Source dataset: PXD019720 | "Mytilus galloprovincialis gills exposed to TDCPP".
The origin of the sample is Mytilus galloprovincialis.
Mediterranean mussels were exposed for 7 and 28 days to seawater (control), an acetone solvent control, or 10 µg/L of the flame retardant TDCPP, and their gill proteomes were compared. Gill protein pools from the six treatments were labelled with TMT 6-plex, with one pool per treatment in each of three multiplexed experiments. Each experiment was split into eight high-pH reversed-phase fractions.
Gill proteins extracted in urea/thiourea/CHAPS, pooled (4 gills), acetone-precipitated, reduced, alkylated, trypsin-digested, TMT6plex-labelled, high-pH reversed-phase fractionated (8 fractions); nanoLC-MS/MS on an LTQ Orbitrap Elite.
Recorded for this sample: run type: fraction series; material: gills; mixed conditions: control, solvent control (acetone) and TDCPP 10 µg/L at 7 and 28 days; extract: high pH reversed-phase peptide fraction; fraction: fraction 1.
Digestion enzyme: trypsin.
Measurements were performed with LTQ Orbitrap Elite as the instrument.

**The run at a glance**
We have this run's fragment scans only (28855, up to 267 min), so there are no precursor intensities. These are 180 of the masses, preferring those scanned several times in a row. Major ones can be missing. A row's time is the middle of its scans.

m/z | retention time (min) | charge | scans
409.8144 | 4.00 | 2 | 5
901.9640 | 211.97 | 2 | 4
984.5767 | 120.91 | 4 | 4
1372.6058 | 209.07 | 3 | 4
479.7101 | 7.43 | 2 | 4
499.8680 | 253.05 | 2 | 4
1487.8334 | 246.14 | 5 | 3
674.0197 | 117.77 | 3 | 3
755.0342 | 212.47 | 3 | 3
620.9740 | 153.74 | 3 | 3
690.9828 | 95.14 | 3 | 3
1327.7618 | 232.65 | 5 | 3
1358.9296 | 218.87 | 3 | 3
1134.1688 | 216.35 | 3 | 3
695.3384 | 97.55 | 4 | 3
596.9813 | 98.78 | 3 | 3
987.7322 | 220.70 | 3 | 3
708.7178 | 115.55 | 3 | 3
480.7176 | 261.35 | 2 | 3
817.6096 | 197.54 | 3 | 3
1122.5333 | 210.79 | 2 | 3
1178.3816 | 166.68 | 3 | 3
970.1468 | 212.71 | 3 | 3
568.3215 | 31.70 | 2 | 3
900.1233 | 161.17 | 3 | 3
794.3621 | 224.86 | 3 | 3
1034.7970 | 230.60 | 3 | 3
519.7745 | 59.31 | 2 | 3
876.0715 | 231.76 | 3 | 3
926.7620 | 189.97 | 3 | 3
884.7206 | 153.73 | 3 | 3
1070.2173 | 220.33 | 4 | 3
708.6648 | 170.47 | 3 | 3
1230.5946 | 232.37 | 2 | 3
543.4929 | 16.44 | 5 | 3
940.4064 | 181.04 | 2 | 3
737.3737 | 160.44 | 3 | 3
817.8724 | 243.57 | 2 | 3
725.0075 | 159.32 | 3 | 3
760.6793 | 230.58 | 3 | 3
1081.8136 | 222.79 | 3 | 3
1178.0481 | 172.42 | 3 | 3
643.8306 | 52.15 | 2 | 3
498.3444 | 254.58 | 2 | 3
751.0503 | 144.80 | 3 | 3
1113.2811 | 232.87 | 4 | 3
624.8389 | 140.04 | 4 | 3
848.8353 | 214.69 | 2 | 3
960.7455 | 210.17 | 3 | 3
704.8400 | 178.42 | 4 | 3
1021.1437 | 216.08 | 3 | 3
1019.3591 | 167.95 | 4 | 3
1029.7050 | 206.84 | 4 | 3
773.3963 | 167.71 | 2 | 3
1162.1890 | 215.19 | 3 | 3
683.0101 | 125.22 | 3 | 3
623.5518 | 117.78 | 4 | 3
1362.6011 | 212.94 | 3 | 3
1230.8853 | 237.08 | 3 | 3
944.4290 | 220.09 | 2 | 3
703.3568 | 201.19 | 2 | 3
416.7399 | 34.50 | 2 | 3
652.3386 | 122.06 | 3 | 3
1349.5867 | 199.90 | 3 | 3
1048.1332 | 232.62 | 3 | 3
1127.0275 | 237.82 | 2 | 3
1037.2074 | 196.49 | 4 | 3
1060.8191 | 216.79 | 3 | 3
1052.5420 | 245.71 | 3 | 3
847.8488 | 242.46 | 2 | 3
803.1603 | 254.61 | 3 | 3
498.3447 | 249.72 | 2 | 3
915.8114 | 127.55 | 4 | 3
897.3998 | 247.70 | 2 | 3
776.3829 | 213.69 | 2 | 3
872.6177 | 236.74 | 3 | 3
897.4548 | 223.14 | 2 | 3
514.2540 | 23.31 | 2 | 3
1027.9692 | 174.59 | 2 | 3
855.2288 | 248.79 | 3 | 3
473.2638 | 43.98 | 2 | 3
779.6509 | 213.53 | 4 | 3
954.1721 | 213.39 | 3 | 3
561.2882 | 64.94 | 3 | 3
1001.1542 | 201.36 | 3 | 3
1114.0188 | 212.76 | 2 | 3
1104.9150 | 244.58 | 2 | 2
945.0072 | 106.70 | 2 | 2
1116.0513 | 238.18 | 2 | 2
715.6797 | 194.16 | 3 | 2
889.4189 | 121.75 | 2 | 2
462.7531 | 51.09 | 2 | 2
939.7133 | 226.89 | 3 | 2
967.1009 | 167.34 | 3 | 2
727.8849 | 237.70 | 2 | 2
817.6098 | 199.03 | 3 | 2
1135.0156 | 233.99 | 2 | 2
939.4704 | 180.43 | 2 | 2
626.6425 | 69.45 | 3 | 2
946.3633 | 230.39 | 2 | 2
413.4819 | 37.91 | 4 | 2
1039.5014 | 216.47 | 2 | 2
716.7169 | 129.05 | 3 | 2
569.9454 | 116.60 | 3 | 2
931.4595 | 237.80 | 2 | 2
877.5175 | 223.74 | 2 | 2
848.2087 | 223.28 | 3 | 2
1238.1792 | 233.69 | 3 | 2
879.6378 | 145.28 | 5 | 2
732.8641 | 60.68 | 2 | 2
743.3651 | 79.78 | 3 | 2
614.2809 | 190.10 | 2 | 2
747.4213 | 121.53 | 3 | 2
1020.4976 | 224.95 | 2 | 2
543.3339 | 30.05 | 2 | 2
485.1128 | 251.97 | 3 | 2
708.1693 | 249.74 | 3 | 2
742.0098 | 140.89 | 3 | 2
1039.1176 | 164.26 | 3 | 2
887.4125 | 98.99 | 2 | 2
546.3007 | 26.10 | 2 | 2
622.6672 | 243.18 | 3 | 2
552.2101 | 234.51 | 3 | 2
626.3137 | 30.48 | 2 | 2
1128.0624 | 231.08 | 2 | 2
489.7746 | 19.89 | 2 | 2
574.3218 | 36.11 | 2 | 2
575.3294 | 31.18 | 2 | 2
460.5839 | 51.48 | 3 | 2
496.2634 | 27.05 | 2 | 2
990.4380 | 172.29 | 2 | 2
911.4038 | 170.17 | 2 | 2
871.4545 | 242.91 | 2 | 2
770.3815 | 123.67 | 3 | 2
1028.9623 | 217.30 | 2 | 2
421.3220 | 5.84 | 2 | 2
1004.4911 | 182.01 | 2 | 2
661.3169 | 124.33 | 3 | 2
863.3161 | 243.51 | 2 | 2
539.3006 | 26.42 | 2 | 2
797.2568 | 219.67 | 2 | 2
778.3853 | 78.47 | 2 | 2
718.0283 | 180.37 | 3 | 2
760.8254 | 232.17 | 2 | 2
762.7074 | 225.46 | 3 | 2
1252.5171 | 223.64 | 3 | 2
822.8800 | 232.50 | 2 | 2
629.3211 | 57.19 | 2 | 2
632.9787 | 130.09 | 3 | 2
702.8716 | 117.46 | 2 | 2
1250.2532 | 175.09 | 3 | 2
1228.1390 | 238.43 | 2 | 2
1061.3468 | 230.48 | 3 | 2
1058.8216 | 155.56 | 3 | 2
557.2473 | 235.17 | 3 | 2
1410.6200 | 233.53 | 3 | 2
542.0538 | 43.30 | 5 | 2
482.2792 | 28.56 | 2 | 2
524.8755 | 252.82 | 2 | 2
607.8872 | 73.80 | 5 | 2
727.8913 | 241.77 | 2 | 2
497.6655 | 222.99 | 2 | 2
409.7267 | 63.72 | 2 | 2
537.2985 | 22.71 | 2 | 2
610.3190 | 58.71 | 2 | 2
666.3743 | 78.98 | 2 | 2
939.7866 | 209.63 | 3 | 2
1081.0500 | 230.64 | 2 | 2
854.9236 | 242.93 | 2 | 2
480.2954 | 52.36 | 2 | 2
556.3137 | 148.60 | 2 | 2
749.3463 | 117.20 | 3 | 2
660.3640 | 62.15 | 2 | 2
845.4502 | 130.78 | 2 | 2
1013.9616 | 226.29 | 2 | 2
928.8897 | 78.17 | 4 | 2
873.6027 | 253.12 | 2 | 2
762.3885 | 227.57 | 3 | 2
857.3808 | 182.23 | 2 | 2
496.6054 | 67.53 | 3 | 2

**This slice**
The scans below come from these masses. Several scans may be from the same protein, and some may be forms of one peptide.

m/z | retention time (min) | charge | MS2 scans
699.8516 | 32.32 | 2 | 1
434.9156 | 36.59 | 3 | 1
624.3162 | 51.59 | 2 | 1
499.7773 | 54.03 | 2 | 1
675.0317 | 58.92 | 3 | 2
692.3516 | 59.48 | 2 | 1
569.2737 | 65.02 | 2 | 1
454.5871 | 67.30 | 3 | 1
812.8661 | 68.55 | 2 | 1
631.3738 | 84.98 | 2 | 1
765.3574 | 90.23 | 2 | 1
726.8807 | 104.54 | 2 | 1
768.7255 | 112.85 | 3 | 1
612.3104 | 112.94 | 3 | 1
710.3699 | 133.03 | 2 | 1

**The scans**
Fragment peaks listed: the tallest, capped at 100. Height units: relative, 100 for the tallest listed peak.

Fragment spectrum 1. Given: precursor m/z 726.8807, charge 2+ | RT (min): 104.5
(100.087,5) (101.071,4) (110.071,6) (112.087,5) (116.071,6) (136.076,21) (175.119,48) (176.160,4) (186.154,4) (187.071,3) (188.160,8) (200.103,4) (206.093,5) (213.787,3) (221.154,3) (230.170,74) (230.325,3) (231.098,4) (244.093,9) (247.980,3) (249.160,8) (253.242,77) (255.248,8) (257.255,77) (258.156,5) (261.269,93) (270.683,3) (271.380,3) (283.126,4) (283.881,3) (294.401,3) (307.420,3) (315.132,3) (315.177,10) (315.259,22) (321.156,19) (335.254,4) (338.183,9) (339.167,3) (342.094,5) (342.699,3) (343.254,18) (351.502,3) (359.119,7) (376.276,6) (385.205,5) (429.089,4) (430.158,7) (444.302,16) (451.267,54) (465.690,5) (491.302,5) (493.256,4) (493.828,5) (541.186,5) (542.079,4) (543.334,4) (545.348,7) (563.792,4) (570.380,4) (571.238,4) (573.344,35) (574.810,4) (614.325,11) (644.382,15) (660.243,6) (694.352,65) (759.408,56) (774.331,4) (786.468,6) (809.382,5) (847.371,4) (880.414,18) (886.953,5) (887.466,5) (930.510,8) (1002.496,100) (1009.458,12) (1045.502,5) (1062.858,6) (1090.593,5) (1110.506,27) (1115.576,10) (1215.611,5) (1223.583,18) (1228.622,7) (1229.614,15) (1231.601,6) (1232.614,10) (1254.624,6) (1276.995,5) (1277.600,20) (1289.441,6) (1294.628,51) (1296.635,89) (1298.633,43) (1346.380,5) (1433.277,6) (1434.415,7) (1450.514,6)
First choice: (+229.16)-LTEADQDLYR, 99%
Marked peaks: 1002.50 = b7, 230.17 = whole tag, 694.35 = y5, 759.41 = b5, 451.27 = y3, 175.12 = y1, 573.34 = b3, 1110.51 = y9, 315.26 = a1, 136.08 = Y immonium, 321.16 = y2-NH3, 880.41 = y7, 343.25 = b1, 444.30 = b2, 644.38 = b4, 1009.46 = y8, 1115.58 = b8, 338.18 = y2, 545.35 = a3, 359.12 = internal-DQD, 430.16 = internal-ADQD, 887.47 = b6, 112.09 = R-NH3 immonium, 809.38 = y6, 101.07 = Q immonium, 315.13 = internal-ADQ, 339.17 = y5-NH3^2

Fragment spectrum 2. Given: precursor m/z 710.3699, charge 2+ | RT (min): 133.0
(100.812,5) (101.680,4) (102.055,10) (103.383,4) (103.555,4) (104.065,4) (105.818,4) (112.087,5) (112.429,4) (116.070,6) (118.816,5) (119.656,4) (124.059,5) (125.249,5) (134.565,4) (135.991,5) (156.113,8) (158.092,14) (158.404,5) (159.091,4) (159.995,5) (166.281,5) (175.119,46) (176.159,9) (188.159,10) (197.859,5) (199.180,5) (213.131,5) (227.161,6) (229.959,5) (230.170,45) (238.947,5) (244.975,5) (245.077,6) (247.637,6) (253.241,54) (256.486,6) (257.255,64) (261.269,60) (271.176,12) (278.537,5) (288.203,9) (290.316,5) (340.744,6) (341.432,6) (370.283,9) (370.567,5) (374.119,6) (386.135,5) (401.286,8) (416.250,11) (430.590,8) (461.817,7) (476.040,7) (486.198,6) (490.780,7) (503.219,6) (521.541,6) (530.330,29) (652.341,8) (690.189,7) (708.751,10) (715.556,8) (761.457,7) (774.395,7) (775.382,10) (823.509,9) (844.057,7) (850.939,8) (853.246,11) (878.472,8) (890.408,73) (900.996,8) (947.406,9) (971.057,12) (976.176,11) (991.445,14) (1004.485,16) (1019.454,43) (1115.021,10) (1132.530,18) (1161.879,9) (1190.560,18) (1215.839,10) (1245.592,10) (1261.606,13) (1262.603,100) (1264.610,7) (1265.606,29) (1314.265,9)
First choice: (+229.16)-WTEEDELLR, 99%
Marked peaks: 890.41 = b5, 175.12 = y1, 230.17 = whole tag, 1019.45 = b6, 530.33 = y4, 1132.53 = b7, 1004.49 = y8, 158.09 = y1-NH3, 271.18 = y2-NH3, 416.25 = b1, 775.38 = b4, 102.06 = E immonium, 288.20 = y2, 401.29 = y3, 774.40 = y6, 374.12 = internal-EED, 112.09 = R-NH3 immonium, 159.09 = W immonium

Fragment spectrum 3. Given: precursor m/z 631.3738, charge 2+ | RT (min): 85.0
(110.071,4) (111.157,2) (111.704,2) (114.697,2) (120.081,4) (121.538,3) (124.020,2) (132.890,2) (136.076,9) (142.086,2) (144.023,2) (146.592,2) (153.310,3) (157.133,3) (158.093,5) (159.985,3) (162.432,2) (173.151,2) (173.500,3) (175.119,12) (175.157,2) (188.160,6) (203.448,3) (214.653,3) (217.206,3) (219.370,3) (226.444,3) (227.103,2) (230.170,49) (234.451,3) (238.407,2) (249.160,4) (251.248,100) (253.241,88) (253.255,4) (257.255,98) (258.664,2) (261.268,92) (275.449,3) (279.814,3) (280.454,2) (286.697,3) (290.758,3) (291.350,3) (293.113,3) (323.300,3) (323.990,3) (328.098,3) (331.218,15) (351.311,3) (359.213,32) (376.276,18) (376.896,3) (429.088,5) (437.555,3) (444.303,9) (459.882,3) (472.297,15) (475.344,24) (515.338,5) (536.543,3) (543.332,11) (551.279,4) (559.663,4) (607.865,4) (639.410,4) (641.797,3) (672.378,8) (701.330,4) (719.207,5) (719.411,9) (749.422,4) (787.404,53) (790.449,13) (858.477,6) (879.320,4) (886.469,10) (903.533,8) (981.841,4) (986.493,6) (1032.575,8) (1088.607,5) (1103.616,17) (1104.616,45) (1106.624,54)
First choice: (+229.16)-EIAEDVK(+229.16), 98%
Marked peaks: 787.40 = b5, 230.17 = whole tag, 359.21 = b1, 475.34 = y2, 376.28 = y1, 331.22 = a1, 472.30 = b2, 790.45 = y5, 543.33 = b3, 886.47 = b6, 444.30 = a2, 719.41 = y4, 903.53 = y6, 672.38 = b4, 858.48 = a6, 515.34 = a3

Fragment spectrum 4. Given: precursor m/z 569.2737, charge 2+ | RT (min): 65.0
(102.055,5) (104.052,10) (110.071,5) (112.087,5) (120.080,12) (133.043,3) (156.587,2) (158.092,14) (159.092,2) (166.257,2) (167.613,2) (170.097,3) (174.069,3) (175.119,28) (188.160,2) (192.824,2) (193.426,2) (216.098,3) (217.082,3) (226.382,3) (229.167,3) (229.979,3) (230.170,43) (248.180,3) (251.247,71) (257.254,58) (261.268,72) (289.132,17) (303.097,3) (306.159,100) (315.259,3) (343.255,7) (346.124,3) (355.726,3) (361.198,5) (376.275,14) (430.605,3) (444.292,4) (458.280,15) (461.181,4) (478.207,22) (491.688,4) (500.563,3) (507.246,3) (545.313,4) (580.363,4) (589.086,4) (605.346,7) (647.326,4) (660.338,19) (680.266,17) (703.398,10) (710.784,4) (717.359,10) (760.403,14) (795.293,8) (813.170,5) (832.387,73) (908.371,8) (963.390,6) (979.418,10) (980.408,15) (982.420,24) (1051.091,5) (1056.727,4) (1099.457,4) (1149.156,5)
First choice: (+229.16)-LDSDGDMR, 99%
Marked peaks: 306.16 = y2, 832.39 = b6, 230.17 = whole tag, 175.12 = y1, 478.21 = y4, 660.34 = b4, 289.13 = y2-NH3, 680.27 = y6, 458.28 = b2, 158.09 = y1-NH3, 104.05 = M immonium, 717.36 = b5, 795.29 = y7, 343.26 = b1, 112.09 = R-NH3 immonium, 545.31 = b3, 461.18 = y4-NH3, 315.26 = a1

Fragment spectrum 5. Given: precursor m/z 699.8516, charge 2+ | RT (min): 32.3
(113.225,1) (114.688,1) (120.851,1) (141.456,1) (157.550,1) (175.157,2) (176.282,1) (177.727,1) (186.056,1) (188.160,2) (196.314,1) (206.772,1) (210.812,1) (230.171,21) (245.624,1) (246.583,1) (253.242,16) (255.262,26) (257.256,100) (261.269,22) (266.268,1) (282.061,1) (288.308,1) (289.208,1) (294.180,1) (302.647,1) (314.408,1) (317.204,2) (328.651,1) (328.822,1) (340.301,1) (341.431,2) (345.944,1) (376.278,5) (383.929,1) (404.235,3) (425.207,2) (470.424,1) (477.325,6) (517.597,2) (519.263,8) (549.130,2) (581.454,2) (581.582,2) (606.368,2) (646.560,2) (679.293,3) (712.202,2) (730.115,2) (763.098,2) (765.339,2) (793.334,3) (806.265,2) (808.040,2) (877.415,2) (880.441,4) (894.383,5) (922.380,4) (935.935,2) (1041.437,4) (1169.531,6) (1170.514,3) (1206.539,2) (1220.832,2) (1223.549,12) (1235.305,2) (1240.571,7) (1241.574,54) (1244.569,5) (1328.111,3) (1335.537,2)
First choice: (+229.16)-SSDC(+57.02)NETK(+229.16), 90%
Marked peaks: 230.17 = whole tag, 519.26 = b3, 477.33 = y2, 894.38 = a6, 376.28 = y1, 880.44 = y5, 922.38 = b6, 793.33 = b5, 679.29 = b4, 404.24 = b2, 317.20 = b1, 606.37 = y3, 765.34 = a5, 289.21 = a1

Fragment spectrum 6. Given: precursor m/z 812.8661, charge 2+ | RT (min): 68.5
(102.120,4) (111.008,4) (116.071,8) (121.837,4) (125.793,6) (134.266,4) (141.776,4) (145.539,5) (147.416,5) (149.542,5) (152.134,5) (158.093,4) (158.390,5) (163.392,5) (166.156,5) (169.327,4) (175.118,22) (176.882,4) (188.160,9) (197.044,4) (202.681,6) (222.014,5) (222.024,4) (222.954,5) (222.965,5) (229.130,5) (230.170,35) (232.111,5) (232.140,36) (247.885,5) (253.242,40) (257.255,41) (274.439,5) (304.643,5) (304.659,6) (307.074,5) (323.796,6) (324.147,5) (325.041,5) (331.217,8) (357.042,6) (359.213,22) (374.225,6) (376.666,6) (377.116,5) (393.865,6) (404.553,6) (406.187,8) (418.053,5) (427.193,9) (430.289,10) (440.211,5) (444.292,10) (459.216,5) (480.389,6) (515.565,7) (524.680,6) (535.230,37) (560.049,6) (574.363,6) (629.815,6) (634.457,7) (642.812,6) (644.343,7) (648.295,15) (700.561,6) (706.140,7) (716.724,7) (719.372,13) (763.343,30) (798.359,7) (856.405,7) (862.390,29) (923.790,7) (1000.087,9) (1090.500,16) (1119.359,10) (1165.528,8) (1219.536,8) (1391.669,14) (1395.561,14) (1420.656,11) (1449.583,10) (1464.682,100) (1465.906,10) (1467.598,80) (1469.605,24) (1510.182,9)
First choice: (+229.16)-SGNC(+57.02)VDIDEC(+57.02)AR, 99%
Marked peaks: 535.23 = y4, 230.17 = whole tag, 763.34 = y6, 862.39 = b6, 175.12 = y1, 1090.50 = b8, 648.30 = b4, 1219.54 = b9, 406.19 = y3, 374.23 = b2, 229.13 = y2-NH3, 158.09 = y1-NH3

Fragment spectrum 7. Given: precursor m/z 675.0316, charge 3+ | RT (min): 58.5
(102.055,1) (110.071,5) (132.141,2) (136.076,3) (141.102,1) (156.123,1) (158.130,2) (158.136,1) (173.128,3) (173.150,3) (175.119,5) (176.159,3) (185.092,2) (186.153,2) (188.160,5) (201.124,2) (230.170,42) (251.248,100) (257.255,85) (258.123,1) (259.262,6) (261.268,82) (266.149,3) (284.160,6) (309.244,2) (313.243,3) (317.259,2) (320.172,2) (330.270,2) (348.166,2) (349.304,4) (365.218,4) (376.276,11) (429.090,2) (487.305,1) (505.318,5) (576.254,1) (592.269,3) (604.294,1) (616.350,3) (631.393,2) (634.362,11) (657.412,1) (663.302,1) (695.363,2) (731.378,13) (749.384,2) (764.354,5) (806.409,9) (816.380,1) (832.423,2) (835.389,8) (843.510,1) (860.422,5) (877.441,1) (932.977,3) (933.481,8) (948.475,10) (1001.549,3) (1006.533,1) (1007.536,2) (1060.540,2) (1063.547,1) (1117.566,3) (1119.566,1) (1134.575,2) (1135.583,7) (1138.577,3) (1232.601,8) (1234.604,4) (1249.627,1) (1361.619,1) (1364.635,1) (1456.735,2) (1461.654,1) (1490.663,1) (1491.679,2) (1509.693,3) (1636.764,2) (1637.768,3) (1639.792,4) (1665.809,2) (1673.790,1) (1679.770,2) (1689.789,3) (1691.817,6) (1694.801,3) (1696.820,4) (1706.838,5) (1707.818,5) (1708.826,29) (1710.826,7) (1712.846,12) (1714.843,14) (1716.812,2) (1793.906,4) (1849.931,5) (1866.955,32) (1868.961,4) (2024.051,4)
First choice: (+42.01)-TDK(+229.16)DEK(+229.16)GDEEK(+229.16), 90%
Marked peaks: 230.17 = whole tag, 731.38 = b4, 376.28 = y1, 634.36 = y3, 806.41 = y5, 505.32 = y2, 860.42 = b5, 616.35 = b3, 749.38 = y4, 695.36 = b8^2, 832.42 = a5, 102.06 = E immonium, 487.31 = y2-H2O

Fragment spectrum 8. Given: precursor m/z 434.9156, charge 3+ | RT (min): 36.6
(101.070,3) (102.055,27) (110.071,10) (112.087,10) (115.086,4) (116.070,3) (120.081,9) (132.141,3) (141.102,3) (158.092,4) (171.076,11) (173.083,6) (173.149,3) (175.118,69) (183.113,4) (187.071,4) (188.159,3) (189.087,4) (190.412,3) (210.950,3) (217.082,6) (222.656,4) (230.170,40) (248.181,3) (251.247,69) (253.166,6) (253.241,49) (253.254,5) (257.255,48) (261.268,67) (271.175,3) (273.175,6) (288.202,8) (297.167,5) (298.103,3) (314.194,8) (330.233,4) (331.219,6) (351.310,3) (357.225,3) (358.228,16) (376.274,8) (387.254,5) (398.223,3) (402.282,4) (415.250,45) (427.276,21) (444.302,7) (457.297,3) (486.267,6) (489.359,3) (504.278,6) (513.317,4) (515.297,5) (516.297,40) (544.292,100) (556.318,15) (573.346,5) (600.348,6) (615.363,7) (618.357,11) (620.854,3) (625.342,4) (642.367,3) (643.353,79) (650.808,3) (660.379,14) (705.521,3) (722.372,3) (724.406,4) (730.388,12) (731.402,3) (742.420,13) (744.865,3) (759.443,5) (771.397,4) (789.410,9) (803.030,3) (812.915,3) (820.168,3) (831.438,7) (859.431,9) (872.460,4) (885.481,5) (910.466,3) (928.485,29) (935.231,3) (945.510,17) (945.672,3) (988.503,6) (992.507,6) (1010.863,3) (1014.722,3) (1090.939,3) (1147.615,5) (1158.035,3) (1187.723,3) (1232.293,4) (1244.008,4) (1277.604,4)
First choice: (+229.16)-QGEVSEIRR, 99%
Marked peaks: 544.29 = b3, 643.35 = b4, 175.12 = y1, 415.25 = b2, 516.30 = a3, 230.17 = whole tag, 928.49 = y8-NH3, 102.06 = E immonium, 427.28 = y3-NH3, 945.51 = y8, 358.23 = b1, 556.32 = y4-NH3, 660.38 = y5, 742.42 = y6-NH3, 730.39 = b5, 112.09 = R-NH3 immonium, 859.43 = b6, 314.19 = y2-NH3, 444.30 = y3, 615.36 = a4, 831.44 = a6, 486.27 = internal-SEIR, 331.22 = y2, 217.08 = internal-SE, 573.35 = y4, 387.25 = a2, 759.44 = y6, 187.07 = internal-GE, 222.66 = y3^2, 625.34 = b4-H2O, 158.09 = y1-NH3, 189.09 = internal-SE-CO, 330.23 = a1, 642.37 = y5-H2O, 398.22 = b2-NH3, 101.07 = Q immonium

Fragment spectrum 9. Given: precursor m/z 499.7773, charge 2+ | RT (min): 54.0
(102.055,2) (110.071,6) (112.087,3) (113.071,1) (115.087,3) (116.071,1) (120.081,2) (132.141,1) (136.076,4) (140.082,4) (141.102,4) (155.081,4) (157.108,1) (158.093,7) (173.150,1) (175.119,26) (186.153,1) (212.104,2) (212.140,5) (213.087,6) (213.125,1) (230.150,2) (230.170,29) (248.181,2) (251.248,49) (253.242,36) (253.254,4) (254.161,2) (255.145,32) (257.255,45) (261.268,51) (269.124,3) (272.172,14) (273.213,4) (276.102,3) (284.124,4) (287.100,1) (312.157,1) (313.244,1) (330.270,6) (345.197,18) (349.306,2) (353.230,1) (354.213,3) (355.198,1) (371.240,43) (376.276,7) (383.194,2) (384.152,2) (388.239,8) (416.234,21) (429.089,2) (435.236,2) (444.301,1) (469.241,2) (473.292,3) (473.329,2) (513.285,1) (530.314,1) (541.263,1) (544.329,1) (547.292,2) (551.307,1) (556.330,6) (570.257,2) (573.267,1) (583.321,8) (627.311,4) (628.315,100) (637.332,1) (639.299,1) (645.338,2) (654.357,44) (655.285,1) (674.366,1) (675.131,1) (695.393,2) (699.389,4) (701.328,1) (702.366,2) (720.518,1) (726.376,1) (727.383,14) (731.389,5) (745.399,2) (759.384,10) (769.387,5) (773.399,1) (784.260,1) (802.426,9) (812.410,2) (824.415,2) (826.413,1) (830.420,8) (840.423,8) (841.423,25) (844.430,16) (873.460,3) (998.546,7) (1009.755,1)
First choice: (+229.16)-DAPDVPR, 99%
Marked peaks: 628.32 = b4, 654.36 = y6, 371.24 = y3, 255.15 = y2-NH3, 230.17 = whole tag, 175.12 = y1, 416.23 = b2, 345.20 = b1, 272.17 = y2, 727.38 = b5, 388.24 = a2, 583.32 = y5, 998.55 = precursor, 158.09 = y1-NH3, 213.09 = internal-PD, 699.39 = a5, 284.12 = internal-APD, 354.21 = y3-NH3, 112.09 = R-NH3 immonium, 383.19 = internal-APDV, 469.24 = y4-NH3, 254.16 = y2-H2O, 513.29 = b3, 312.16 = internal-PDV, 157.11 = y1-H2O, 637.33 = y6-NH3, 353.23 = y3-H2O

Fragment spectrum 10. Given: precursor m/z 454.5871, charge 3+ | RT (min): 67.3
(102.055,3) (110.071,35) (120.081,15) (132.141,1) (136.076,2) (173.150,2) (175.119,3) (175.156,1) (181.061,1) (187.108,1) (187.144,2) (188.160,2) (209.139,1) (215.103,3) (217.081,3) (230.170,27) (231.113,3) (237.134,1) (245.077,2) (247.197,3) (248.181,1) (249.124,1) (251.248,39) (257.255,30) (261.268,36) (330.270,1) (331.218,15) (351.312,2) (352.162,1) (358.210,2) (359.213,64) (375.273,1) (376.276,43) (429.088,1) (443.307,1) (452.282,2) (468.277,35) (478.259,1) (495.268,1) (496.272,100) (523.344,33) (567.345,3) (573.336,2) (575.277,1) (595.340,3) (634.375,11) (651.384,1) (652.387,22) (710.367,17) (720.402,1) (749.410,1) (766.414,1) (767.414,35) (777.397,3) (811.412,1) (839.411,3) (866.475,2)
First choice: (+229.16)-EHVDEFK(+229.16), 99%
Marked peaks: 496.27 = b2, 359.21 = b1, 376.28 = y1, 767.41 = y4, 110.07 = H immonium, 468.28 = a2, 523.34 = y2, 230.17 = whole tag, 652.39 = y3, 710.37 = b4, 120.08 = F immonium, 331.22 = a1, 634.38 = y3-H2O, 217.08 = internal-DE-CO, 102.06 = E immonium, 595.34 = b3, 215.10 = internal-VD, 839.41 = b5, 567.35 = a3, 866.48 = y5, 245.08 = internal-DE, 209.14 = internal-HV-CO, 478.26 = b2-H2O, 749.41 = y4-H2O, 352.16 = internal-HVD, 187.11 = internal-VD-CO, 237.13 = internal-HV, 811.41 = a5

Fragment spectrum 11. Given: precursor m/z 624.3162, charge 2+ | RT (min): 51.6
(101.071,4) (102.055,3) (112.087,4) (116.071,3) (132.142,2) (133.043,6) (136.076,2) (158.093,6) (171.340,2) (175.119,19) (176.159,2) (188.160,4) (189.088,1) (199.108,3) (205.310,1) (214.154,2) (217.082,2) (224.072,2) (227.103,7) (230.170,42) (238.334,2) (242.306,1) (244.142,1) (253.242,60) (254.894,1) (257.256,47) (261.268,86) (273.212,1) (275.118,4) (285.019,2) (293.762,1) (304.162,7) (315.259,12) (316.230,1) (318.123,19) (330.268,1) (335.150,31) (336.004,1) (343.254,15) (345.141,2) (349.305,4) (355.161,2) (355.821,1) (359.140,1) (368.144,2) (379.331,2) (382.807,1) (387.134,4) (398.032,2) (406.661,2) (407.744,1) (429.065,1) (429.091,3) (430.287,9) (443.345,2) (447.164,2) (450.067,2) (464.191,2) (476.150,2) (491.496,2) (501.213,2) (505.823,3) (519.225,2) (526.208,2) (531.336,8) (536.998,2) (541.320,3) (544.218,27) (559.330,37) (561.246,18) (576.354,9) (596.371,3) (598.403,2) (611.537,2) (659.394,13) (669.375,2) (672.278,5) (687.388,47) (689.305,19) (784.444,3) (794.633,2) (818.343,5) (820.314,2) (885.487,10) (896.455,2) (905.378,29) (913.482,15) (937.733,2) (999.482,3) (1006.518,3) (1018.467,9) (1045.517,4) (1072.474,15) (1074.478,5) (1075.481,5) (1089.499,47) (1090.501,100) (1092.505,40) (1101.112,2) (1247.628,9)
First choice: (+229.16)-LSEQPEC(+57.02)R, 99%
Marked peaks: 687.39 = b4, 230.17 = whole tag, 559.33 = b3, 335.15 = y2, 905.38 = y7, 544.22 = y4-NH3, 689.31 = y5, 175.12 = y1, 318.12 = y2-NH3, 561.25 = y4, 913.48 = b6, 343.25 = b1, 659.39 = a4, 315.26 = a1, 885.49 = a6, 1247.63 = precursor, 430.29 = b2, 531.34 = a3, 158.09 = y1-NH3, 133.04 = C(cam) immonium, 818.34 = y6, 672.28 = y5-NH3, 387.13 = internal-PEC(+57.02), 101.07 = Q immonium, 112.09 = R-NH3 immonium, 541.32 = b3-H2O, 784.44 = b5, 102.06 = E immonium, 345.14 = internal-SEQ, 896.46 = b6-NH3, 669.38 = b4-H2O, 464.19 = y3, 447.16 = y3-NH3, 355.16 = internal-EQP

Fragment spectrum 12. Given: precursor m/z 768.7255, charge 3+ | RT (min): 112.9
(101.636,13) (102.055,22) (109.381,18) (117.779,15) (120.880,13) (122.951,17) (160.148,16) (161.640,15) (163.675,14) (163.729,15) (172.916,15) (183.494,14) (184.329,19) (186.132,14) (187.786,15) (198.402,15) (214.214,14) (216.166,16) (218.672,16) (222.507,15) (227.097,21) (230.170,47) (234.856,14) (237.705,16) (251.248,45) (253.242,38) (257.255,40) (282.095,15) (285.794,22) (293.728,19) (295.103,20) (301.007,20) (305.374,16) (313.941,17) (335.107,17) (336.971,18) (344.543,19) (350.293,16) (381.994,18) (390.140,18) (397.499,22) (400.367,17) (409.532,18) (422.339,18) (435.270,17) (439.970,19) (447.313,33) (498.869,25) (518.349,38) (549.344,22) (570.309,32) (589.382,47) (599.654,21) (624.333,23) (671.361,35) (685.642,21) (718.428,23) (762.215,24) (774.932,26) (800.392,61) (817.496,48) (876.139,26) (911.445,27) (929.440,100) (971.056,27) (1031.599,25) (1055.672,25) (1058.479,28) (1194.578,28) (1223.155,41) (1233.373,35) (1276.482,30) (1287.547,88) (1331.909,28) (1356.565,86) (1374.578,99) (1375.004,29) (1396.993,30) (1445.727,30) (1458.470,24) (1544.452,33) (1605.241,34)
First choice: (+229.16)-EGPGTEEENDSIVEAAAK(+229.16), 99%
Marked peaks: 929.44 = b7, 1374.58 = b11, 1287.55 = b10, 1356.57 = b11-H2O, 800.39 = b6, 817.50 = y6, 230.17 = whole tag, 589.38 = y4, 518.35 = y3, 671.36 = b5, 447.31 = y2, 570.31 = b4, 1058.48 = b8, 718.43 = y5, 102.06 = E immonium

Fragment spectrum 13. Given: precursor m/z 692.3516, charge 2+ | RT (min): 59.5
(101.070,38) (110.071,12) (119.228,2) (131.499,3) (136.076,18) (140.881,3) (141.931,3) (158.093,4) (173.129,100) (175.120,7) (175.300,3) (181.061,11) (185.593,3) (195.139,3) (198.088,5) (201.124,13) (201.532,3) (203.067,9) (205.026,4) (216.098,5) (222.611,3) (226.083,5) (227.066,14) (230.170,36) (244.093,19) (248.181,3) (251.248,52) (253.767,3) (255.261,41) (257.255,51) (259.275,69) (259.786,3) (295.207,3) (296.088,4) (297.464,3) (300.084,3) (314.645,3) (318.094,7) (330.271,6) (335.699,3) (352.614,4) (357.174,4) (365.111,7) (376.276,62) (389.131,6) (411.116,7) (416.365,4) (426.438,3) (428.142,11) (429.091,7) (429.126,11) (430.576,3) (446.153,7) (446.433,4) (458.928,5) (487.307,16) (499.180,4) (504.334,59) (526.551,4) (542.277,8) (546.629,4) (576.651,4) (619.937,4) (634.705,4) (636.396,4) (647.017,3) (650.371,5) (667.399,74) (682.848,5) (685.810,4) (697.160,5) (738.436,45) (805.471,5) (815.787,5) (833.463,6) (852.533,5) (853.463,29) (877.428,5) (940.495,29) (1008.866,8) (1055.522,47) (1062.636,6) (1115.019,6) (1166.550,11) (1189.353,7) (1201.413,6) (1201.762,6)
First choice: not identified

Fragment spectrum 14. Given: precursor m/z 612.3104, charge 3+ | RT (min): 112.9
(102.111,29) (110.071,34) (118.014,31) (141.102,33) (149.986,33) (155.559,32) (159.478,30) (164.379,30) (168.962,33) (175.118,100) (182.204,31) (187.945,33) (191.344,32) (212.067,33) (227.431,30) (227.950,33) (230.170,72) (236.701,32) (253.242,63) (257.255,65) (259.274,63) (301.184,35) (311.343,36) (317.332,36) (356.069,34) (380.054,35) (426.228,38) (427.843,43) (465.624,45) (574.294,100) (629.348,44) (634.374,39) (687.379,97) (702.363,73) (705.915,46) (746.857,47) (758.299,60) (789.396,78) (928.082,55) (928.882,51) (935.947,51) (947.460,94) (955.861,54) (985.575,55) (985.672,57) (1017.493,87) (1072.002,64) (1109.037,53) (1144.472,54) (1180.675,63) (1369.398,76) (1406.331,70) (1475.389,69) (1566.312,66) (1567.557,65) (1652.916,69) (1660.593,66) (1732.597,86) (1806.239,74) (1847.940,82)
First choice: DNK(+229.16)DSVEMIIGNDR, 99%
Marked peaks: 574.29 = y5, 175.12 = y1, 687.38 = y6, 947.46 = y8, 789.40 = b5, 702.36 = b4, 230.17 = whole tag, 212.07 = b2-H2O

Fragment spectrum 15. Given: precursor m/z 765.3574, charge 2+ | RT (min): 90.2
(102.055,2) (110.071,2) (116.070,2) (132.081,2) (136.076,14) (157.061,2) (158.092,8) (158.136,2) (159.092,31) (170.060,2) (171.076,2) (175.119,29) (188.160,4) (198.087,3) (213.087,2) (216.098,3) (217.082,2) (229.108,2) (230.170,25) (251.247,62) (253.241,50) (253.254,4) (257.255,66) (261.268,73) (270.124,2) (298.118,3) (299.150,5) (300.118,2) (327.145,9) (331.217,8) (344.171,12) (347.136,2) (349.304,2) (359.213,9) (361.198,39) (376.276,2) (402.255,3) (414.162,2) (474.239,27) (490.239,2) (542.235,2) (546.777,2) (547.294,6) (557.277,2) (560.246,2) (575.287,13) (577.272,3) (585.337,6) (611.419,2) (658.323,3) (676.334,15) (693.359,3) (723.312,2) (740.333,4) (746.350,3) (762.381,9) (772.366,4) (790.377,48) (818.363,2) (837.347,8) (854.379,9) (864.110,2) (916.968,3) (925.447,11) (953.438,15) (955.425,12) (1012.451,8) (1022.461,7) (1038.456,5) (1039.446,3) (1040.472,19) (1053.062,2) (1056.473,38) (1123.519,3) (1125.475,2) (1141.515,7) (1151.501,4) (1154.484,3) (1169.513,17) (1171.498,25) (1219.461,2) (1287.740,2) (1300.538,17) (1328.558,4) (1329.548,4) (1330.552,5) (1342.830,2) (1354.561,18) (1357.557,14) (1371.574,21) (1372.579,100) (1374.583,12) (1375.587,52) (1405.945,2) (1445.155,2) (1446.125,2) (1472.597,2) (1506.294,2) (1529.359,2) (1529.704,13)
First choice: (+229.16)-EDTTNYSEWR, 99%
Marked peaks: 790.38 = b5, 361.20 = y2, 1056.47 = y8, 159.09 = W immonium, 175.12 = y1, 474.24 = b2, 1171.50 = y9, 230.17 = whole tag, 1040.47 = b7, 1169.51 = b8, 953.44 = b6, 676.33 = b4, 136.08 = Y immonium, 575.29 = b3, 1529.70 = precursor, 955.43 = y7, 344.17 = y2-NH3, 925.45 = a6, 762.38 = a5, 359.21 = b1, 854.38 = y6, 331.22 = a1, 158.09 = y1-NH3, 837.35 = y6-NH3, 1141.52 = a8, 1022.46 = b7-H2O, 547.29 = a3, 1038.46 = y8-H2O, 1151.50 = b8-H2O, 740.33 = y5, 772.37 = b5-H2O, 577.27 = y4, 658.32 = b4-H2O, 1039.45 = y8-NH3, 490.24 = y3, 102.06 = E immonium, 557.28 = b3-H2O, 560.25 = y4-NH3, 723.31 = y5-NH3

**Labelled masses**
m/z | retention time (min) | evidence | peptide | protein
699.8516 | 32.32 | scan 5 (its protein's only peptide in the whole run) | (+229.16)-SSDC(+57.02)NETK(+229.16) | Serine protease D (A0A0H3W705) (rests on one peptide)
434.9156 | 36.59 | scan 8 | (+229.16)-QGEVSEIRR | Dimethylargininase (A0A8B6D255)
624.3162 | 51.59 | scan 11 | (+229.16)-LSEQPEC(+57.02)R | Golgi apparatus protein 1 (A0A8B6HJY5)
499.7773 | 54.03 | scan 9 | (+229.16)-DAPDVPR | Golgi apparatus protein 1 (A0A8B6HJY5)
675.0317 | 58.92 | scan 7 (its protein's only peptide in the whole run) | (+42.01)-TDK(+229.16)DEK(+229.16)GDEEK(+229.16) | Elongin-C (A0A8B6HJS6) (rests on one peptide)
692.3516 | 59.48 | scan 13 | unlabelled | -
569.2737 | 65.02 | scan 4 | (+229.16)-LDSDGDMR | Poly [ADP-ribose] polymerase (A0A8B6CDI4)
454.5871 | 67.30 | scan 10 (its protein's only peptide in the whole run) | (+229.16)-EHVDEFK(+229.16) | UTP--glucose-1-phosphate uridylyltransferase (A0A8B6ET33) (rests on one peptide)
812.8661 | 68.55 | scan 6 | (+229.16)-SGNC(+57.02)VDIDEC(+57.02)AR | Fibulin-1 (A0A8B6GX54)
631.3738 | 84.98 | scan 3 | (+229.16)-EIAEDVK(+229.16) | Golgi apparatus protein 1 (A0A8B6HJY5)
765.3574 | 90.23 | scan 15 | (+229.16)-EDTTNYSEWR | Dimethylargininase (A0A8B6D255)
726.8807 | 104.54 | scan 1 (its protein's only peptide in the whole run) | (+229.16)-LTEADQDLYR | G protein-coupled receptor kinase (A0A8B6DV23) (rests on one peptide)
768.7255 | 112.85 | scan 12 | (+229.16)-EGPGTEEENDSIVEAAAK(+229.16) | Poly [ADP-ribose] polymerase (A0A8B6CDI4)
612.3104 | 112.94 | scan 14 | DNK(+229.16)DSVEMIIGNDR | Poly [ADP-ribose] polymerase (A0A8B6CDI4)
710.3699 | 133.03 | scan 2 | (+229.16)-WTEEDELLR | VWFA domain-containing protein (A0A8B6CSF4)

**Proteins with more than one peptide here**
- Scans 3, 9 and 11: 3 peptides of Golgi apparatus protein 1 (MGAL_10B091160, A0A8B6HJY5). These scans cover residues 67-73, 112-119 and 353-359 of its 1202 residues.
- Scans 4, 12 and 14: 3 peptides of Poly [ADP-ribose] polymerase (MGAL_10B083871, A0A8B6CDI4). These scans cover residues 372-379, 449-466 and 635-648 of its 1012 residues.
- Scans 8 and 15: 2 peptides of Dimethylargininase (MGAL_10B057303, A0A8B6D255). These scans cover residues 97-105 and 292-301 of its 303 residues.